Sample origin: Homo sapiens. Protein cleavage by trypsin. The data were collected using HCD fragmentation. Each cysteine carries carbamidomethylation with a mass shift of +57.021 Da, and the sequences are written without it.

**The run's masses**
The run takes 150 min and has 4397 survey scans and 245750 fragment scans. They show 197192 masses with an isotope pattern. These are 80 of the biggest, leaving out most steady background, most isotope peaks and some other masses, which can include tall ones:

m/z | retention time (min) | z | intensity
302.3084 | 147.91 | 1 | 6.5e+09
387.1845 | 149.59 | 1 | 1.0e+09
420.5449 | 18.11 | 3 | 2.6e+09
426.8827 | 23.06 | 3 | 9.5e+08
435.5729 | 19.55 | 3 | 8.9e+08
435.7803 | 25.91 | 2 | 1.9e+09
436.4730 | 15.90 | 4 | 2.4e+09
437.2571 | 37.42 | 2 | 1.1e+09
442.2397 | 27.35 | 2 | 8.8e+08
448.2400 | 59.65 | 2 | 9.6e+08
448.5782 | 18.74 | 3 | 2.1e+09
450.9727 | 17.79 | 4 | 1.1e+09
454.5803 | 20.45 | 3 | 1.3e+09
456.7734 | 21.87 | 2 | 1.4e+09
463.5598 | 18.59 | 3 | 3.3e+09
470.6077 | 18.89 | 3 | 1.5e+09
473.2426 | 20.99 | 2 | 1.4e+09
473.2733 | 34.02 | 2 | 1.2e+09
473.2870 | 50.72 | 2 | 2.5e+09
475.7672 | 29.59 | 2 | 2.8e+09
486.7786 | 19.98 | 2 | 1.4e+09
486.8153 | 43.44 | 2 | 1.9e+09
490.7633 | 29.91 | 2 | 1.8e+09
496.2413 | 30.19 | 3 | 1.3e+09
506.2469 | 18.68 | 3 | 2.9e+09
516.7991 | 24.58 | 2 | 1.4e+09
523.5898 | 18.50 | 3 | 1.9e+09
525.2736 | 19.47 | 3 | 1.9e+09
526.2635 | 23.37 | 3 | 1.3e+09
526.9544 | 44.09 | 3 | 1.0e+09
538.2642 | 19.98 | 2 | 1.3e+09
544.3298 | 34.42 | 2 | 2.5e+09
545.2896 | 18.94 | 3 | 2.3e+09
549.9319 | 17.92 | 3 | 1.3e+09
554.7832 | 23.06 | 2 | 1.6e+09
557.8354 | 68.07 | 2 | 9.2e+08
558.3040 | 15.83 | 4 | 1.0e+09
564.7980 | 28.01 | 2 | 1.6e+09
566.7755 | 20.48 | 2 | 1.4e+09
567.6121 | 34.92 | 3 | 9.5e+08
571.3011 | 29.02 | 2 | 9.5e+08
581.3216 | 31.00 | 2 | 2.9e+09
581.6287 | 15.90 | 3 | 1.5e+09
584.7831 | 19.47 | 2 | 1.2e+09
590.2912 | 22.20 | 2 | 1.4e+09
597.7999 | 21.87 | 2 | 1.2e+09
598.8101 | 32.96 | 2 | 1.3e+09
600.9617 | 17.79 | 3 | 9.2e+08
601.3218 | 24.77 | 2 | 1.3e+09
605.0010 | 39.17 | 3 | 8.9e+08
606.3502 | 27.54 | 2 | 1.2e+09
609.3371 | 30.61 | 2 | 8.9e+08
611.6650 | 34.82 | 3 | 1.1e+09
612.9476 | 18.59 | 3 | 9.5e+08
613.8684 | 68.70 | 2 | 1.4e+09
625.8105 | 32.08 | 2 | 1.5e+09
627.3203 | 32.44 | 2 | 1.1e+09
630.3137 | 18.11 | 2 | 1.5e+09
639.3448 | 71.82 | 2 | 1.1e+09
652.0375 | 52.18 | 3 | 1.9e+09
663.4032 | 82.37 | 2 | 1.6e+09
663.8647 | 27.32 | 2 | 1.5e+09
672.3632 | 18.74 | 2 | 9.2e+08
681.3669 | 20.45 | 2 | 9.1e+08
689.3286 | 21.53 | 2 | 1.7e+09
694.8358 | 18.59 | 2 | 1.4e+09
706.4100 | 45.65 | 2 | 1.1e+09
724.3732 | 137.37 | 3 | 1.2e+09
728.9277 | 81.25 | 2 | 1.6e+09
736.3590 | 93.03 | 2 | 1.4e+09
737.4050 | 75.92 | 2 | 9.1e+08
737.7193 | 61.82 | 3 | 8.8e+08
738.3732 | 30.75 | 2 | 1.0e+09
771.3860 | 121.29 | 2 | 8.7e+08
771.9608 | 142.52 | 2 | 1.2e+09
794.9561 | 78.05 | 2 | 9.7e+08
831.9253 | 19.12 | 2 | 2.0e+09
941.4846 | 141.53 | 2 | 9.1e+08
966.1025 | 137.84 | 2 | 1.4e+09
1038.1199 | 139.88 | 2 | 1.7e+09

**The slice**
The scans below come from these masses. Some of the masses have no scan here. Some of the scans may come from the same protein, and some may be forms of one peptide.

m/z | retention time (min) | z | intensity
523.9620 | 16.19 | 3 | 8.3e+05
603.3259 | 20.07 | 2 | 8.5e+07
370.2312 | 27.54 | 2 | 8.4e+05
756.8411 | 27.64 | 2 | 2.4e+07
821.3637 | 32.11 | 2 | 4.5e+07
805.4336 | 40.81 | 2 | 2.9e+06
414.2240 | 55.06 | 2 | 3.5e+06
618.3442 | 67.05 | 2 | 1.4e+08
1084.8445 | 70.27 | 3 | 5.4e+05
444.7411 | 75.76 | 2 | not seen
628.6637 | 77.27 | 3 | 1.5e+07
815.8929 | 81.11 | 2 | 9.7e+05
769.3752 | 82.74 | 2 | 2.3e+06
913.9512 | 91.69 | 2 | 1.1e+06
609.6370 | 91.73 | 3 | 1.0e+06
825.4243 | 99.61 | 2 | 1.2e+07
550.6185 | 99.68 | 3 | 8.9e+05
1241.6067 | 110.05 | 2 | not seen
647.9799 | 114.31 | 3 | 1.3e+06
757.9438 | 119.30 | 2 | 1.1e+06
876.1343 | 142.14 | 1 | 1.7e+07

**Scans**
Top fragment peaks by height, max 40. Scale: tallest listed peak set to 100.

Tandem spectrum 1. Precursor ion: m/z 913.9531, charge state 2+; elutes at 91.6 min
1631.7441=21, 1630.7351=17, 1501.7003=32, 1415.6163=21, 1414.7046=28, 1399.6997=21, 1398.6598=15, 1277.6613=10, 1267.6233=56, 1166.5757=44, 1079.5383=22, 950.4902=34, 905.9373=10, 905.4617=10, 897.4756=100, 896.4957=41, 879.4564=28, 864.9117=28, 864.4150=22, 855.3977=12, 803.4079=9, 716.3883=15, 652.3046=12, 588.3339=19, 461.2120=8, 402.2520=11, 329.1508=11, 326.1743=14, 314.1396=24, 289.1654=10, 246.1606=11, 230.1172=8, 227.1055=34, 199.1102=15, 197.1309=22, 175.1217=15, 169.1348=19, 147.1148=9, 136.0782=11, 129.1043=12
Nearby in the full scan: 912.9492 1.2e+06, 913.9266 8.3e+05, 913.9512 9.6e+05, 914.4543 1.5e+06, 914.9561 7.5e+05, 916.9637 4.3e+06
Match: VPESFTSEAYQWLNR
Probability: 99%
Identified fragments: y1 = 175.12, y2 = 289.17, y3 = 402.25, y4 = 588.33, y5 = 716.39, y6 = 879.46, y7 = 950.49, y8 = 1079.54, y9 = 1166.58, y10 = 1267.62, y11 = 1414.70, y12 = 1501.70, y14^2 = 864.42, b2 = 197.13, b3 = 326.17, y14-H2O^2 = 855.40, a2 = 169.13, PE-CO internal = 199.11, PE internal = 227.11, PES internal = 314.14, PESF internal = 461.21, immonium Y = 136.08, y14^2 iso1 = 864.91

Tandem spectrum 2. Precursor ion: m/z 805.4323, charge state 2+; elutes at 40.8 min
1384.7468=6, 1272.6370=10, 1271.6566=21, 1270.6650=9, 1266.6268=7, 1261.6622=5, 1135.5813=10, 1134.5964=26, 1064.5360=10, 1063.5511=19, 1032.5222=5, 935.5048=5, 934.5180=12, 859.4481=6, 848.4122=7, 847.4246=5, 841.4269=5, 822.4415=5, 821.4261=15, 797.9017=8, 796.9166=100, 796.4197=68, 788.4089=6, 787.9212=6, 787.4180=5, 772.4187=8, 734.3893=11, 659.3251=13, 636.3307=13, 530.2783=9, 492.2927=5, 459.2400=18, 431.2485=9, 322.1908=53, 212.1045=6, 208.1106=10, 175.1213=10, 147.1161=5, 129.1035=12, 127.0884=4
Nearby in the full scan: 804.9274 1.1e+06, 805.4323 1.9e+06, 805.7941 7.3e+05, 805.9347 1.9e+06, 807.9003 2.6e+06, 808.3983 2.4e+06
Match: AERLSPPAPSGSERR
Probability: 55%
Identified fragments: y1 = 175.12, y7 = 788.41, y8 = 859.45, b8 = 822.44, b11 = 1063.55, y4-NH3 = 530.28, y8-H2O = 841.43, b7-NH3 = 734.39, parent-H2O^2 = 796.42, parent-NH3^2 = 796.92

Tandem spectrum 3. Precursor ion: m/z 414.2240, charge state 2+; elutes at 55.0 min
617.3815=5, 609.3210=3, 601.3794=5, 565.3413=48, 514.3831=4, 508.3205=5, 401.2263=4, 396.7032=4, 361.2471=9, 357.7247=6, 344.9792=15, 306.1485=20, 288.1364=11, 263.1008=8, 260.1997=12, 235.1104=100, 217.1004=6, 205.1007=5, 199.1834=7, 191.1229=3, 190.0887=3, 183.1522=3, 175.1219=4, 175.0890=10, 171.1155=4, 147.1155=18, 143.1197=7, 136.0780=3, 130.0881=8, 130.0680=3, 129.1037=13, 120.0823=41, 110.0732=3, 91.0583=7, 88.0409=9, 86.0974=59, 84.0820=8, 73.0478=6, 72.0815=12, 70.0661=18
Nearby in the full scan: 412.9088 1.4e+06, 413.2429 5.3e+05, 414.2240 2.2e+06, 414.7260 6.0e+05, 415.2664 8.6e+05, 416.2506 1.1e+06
Match: DFGFTIK
Probability: 99%
Identified fragments: y1 = 147.12, y2 = 260.20, y3 = 361.25, y4 = 508.32, y5 = 565.34, b2 = 263.10, y1-H2O = 129.10, y1-NH3 = 130.09, a1 = 88.04, a2 = 235.11, FG internal = 205.10, GFT-H2O internal = 288.14, GFT internal = 306.15, immonium K-NH3 = 84.08, immonium L/I = 86.10, immonium F = 120.08

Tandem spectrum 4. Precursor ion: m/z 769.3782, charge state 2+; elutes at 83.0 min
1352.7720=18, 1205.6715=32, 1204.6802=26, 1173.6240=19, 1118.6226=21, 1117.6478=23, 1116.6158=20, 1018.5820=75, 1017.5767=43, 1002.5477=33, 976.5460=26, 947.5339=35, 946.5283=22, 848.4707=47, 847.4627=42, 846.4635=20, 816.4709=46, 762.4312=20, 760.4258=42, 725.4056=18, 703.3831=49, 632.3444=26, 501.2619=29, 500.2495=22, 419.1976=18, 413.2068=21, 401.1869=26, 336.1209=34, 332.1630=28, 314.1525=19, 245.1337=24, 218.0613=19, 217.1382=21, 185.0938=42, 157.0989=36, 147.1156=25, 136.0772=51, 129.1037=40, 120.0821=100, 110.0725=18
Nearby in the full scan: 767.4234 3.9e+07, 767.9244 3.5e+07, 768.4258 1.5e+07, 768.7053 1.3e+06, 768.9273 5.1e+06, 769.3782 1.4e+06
Match: GCFGNWLATVEQR
Probability: 99%
Identified fragments: y5 = 632.34, y6 = 703.38, y7 = 816.47, y8 = 1002.55, y10 = 1173.62, b2 = 218.06, immonium F = 120.08

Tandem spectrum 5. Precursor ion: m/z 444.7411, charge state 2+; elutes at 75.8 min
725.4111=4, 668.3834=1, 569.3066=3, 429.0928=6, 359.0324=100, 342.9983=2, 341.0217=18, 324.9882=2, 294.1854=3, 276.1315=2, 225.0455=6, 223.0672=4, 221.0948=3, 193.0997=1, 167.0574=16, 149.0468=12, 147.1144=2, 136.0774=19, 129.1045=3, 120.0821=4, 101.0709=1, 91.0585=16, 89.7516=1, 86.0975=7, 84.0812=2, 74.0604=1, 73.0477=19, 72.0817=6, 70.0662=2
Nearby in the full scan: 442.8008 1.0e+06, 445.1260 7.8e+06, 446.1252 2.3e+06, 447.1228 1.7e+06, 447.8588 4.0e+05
Match: YGVFQFK
Probability: 85%
Identified fragments: y1 = 147.11, y2 = 294.19, y4 = 569.31, y5 = 668.38, y6 = 725.41, b2 = 221.09, y1-H2O = 129.10, a2 = 193.10, immonium V = 72.08, immonium K-NH3 = 84.08, immonium Q = 101.07, immonium F = 120.08, immonium Y = 136.08

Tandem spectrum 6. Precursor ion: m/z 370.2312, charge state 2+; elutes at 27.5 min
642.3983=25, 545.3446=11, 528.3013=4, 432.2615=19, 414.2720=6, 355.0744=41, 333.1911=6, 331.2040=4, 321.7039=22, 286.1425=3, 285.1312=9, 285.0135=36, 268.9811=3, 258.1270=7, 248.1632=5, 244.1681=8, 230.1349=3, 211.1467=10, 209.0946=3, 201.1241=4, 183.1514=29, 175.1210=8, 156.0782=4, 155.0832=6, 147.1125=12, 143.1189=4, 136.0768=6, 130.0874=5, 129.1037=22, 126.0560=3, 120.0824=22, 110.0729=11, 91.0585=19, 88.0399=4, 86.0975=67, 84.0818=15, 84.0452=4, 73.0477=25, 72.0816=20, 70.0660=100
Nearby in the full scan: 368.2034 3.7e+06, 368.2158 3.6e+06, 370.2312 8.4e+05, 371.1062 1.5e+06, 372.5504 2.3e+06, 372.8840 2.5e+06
Match: PPIVASR
Probability: 98%
Identified fragments: y1 = 175.12, y3 = 333.19, y4 = 432.26, y5 = 545.34, y6 = 642.40, y6^2 = 321.70, PI-CO internal = 183.15, PI internal = 211.15, immonium P = 70.07, immonium V = 72.08, immonium L/I = 86.10

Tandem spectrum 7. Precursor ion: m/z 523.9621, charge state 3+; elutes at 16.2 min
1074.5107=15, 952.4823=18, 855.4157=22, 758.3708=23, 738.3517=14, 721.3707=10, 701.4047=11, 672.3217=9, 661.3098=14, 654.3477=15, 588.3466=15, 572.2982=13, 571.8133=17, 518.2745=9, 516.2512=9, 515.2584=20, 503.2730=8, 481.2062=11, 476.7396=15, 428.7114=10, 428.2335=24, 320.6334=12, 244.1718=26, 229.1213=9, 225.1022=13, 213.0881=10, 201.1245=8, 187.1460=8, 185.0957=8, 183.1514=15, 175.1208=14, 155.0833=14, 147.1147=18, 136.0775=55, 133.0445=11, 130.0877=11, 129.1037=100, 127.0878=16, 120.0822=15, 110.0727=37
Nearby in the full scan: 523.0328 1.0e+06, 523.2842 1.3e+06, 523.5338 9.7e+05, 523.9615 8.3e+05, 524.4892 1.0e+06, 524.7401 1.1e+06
Match: KVEAPETNIDKTPK
Probability: 90%
Identified fragments: y1 = 147.11, y2 = 244.17, y5 = 588.35, y10^2 = 571.81, y13^2 = 721.37, b6 = 654.35, y1-H2O = 129.10, y1-NH3 = 130.09, parent-NH3^3 = 518.27

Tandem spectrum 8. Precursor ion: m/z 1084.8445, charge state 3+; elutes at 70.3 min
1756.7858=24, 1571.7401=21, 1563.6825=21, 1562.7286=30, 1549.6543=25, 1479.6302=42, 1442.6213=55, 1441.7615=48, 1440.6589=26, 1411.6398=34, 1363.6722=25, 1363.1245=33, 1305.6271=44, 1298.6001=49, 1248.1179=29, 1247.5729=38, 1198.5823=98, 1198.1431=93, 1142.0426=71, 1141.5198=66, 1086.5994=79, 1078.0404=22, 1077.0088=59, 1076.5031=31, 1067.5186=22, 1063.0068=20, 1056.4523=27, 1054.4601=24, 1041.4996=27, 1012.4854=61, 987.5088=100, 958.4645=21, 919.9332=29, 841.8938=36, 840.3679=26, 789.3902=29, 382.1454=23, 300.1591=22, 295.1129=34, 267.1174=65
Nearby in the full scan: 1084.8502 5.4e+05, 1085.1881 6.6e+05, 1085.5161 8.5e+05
Match: MYSFDDVLEEGKRPPTMTVSEASYQSER
Probability: 90%
Identified fragments: y7 = 840.37, y9 = 1056.45, y15^2 = 841.89, y16^2 = 919.93, y18^2 = 1012.49, y19^2 = 1077.01, y20^2 = 1141.52, b2 = 295.11, b3 = 382.15, a2 = 267.12

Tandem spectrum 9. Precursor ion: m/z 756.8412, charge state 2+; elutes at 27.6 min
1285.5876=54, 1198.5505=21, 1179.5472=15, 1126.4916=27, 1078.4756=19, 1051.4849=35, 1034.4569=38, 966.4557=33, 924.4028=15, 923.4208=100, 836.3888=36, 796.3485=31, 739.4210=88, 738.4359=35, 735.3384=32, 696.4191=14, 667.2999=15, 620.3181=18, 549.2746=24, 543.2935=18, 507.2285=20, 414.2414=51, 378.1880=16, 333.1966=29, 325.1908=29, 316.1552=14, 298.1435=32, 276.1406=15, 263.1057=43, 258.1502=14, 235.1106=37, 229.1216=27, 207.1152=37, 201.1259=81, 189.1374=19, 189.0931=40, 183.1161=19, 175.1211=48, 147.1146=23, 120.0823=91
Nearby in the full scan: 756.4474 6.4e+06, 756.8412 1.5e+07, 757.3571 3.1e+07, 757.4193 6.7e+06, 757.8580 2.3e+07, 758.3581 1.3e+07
Match: LGSECGIEFDEEK
Probability: 85%
Identified fragments: y1 = 147.11, y5 = 667.30, y6 = 796.35, y8 = 966.46, y9 = 1126.49, b3 = 258.15, immonium F = 120.08

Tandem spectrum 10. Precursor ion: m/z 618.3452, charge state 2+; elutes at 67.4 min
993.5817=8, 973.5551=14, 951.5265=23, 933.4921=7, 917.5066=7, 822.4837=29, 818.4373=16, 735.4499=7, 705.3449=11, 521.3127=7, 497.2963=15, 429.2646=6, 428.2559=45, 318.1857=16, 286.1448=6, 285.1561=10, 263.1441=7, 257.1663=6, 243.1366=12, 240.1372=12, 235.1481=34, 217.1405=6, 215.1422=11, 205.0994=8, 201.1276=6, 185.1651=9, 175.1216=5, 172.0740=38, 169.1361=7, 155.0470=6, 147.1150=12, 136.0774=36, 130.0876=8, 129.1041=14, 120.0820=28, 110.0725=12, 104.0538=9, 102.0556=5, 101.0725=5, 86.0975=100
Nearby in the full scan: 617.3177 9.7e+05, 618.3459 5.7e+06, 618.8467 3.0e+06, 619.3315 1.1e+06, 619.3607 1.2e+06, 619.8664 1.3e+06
Match: no peptide assigned

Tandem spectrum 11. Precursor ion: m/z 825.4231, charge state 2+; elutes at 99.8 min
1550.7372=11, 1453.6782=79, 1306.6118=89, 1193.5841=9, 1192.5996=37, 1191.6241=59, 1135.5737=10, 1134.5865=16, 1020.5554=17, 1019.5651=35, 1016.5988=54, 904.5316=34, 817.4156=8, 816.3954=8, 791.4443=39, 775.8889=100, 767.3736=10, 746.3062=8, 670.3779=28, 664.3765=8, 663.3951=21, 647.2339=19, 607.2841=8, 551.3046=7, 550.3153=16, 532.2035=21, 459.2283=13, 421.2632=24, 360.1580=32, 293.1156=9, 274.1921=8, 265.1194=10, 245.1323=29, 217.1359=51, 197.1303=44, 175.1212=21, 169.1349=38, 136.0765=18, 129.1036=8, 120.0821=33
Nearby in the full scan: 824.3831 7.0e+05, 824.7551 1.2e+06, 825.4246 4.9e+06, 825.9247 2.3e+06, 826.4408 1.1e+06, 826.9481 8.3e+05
Match: VPFDGDDIQLEFVR
Probability: 99%
Identified fragments: y1 = 175.12, y2 = 274.19, y3 = 421.26, y5 = 663.40, y6 = 791.44, y7 = 904.53, y8 = 1019.57, y9 = 1134.59, y10 = 1191.62, y11 = 1306.61, y12 = 1453.68, y13 = 1550.74, y13^2 = 775.89, b2 = 197.13, b4 = 459.23, b7 = 746.31, y13-NH3^2 = 767.37, a2 = 169.13, parent-H2O^2 = 816.40, PF-CO internal = 217.14, PF internal = 245.13, PFD internal = 360.16, PFDGDD internal = 647.23, immonium F = 120.08

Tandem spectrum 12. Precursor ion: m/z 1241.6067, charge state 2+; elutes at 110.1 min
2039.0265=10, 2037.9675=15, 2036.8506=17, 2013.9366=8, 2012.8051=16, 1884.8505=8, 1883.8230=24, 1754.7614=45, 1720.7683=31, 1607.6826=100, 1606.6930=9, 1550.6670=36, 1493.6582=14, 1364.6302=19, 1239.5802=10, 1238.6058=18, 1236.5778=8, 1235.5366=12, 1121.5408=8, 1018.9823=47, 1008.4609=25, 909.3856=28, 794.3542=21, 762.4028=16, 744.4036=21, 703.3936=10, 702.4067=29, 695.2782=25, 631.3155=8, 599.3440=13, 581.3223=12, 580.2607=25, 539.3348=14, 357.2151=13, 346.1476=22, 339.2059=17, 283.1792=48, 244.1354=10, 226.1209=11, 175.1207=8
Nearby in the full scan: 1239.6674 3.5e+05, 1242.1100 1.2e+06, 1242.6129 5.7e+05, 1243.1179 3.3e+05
Match: none found

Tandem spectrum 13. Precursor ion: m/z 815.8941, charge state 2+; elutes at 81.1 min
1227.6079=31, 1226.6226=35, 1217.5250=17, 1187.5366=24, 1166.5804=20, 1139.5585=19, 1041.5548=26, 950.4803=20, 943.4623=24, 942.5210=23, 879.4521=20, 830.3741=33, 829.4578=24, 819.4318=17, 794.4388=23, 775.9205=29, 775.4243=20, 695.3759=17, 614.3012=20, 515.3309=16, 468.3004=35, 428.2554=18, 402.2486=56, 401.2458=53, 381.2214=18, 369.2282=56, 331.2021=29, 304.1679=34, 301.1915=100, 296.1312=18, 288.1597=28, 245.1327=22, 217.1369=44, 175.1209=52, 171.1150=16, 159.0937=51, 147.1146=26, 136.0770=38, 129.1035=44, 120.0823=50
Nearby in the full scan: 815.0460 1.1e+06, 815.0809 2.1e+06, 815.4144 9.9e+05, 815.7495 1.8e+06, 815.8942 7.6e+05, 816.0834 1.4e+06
Match: ESFTSEAYQWLNR
Probability: 45%
Identified fragments: y1 = 175.12, y3 = 402.25, y6 = 879.45, y7 = 950.48, y9 = 1166.58, immonium F = 120.08, immonium Y = 136.08, immonium W = 159.09

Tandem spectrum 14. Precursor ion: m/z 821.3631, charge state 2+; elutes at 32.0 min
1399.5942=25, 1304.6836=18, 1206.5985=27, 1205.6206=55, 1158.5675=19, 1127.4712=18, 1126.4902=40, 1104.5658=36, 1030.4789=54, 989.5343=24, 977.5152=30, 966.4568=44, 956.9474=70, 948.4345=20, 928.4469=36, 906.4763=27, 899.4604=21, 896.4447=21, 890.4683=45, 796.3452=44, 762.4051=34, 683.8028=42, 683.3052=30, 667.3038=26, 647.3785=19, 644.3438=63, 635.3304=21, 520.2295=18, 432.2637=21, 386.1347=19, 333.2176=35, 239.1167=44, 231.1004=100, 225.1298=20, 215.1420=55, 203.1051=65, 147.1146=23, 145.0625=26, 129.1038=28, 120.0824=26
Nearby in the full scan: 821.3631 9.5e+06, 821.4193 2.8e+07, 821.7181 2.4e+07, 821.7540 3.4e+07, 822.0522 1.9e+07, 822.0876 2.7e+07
Relative to scan 9, the neutral mass is about 129.04 Da heavier. Shared peaks include scan 9's y1, y5, y6, y8 and y9.
Match: ELGSECGIEFDEEK
Probability: 99%
Identified fragments: y1 = 147.11, y4 = 520.23, y5 = 667.30, y6 = 796.35, y8 = 966.46, y9 = 1126.49, y12 = 1399.59, y1-H2O = 129.10, y8-H2O = 948.43, b2-H2O = 225.13, a2 = 215.14, immonium F = 120.08
Probable second peptide in the scan: TEIDKPSQMQVTDVQDNSISVK, charge 3, m/z 821.42; its peaks: b2 = 231.10, y3 = 333.22, y6 = 647.38, y8 = 890.47, b8 = 899.46, y10 = 1104.57, b10 = 1158.57, y11 = 1205.62, y12 = 1304.68

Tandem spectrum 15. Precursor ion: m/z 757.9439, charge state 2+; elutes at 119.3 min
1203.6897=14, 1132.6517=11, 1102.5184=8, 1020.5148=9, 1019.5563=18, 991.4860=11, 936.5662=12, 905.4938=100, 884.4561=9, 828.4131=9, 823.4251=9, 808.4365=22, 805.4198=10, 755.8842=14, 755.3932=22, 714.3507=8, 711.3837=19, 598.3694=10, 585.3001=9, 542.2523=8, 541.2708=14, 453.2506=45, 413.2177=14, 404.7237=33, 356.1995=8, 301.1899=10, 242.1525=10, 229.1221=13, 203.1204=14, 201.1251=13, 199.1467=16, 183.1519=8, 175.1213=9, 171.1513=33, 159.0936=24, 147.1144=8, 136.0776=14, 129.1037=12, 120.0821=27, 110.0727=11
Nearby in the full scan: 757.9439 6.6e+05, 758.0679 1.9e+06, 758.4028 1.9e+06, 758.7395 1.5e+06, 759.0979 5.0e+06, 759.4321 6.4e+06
Match: TPIAGLDNINVFLK
Probability: 60%
Identified fragments: y1 = 147.11, y10 = 1132.65, y11 = 1203.69, y1-H2O = 129.10, immonium F = 120.08

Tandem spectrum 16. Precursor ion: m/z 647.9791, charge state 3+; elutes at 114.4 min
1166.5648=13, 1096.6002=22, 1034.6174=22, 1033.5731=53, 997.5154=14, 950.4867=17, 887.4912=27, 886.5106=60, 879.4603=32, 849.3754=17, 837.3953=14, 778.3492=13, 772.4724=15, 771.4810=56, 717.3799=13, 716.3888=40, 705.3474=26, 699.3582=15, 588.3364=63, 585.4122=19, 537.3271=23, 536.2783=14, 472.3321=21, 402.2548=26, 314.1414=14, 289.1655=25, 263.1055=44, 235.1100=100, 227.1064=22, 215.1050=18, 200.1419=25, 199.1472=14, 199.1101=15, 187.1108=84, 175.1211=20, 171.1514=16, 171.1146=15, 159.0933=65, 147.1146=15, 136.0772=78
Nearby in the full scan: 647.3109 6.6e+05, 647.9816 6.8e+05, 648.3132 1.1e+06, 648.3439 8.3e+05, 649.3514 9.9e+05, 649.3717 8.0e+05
Compared with scan 1, the neutral mass is about 115.02 Da heavier. Recurring here: that scan's y1, y2, y3, y4, y5, y6, y7 and y9.
Match: DVPESFTSEAYQWLNR
Probability: 99%
Identified fragments: y1 = 175.12, y2 = 289.17, y3 = 402.25, y4 = 588.34, y5 = 716.39, y6 = 879.46, y7 = 950.49, y9 = 1166.56, b2 = 215.11, y5-NH3 = 699.36, a2 = 187.11, immonium Y = 136.08, immonium W = 159.09

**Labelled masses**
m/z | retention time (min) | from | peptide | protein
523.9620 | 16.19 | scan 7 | KVEAPETNIDKTPK | ZC3H11A
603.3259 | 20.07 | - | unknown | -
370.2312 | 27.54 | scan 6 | PPIVASR | ZC3H11A
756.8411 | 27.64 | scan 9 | LGSECGIEFDEEK | DDOST
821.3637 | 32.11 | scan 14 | ELGSECGIEFDEEK | DDOST
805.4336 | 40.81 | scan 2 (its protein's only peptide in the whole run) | AERLSPPAPSGSERR (uncertain) | MLXIPL, if the peptide is right (rests on one peptide)
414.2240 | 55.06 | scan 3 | DFGFTIK | LMO7
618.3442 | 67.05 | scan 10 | unknown | -
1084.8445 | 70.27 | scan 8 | MYSFDDVLEEGKRPPTMTVSEASYQSER | LMO7
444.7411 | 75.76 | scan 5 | YGVFQFK | DDOST
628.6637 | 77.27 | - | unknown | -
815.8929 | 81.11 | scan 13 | ESFTSEAYQWLNR (only a guess) | WDR75, if the peptide is right
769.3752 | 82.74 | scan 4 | GCFGNWLATVEQR | WDR75
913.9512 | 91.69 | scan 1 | VPESFTSEAYQWLNR | WDR75
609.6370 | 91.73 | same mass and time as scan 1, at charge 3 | VPESFTSEAYQWLNR | WDR75
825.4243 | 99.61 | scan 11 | VPFDGDDIQLEFVR | DDOST
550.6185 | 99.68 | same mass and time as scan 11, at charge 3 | VPFDGDDIQLEFVR | DDOST
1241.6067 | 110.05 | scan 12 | unknown | -
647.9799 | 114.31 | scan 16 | DVPESFTSEAYQWLNR | WDR75
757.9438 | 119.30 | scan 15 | TPIAGLDNINVFLK (uncertain) | LMO7, if the peptide is right
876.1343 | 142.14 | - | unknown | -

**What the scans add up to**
- Scans 1, 4 and 16: 3 peptides of WD repeat-containing protein 75 (WDR75, Q8IWA0). These scans cover residues 396-408 and 638-653 of its 830 residues. Scan 13 may belong here too.
- Scans 3 and 8: 2 peptides of LIM domain only protein 7 (LMO7, Q8WWI1). These scans cover residues 803-830 and 1054-1060 of its 1683 residues. Scan 15 may belong here too.
- Scans 5, 9, 11 and 14: 4 peptides of Dolichyl-diphosphooligosaccharide--protein glycosyltransferase 48 kDa subunit (DDOST, P39656). These scans cover residues 140-153, 346-359 and 385-391 of its 456 residues.
- Scans 6 and 7: 2 peptides of Zinc finger CCCH domain-containing protein 11A (ZC3H11A, O75152). These scans cover residues 310-323 and 447-453 of its 810 residues.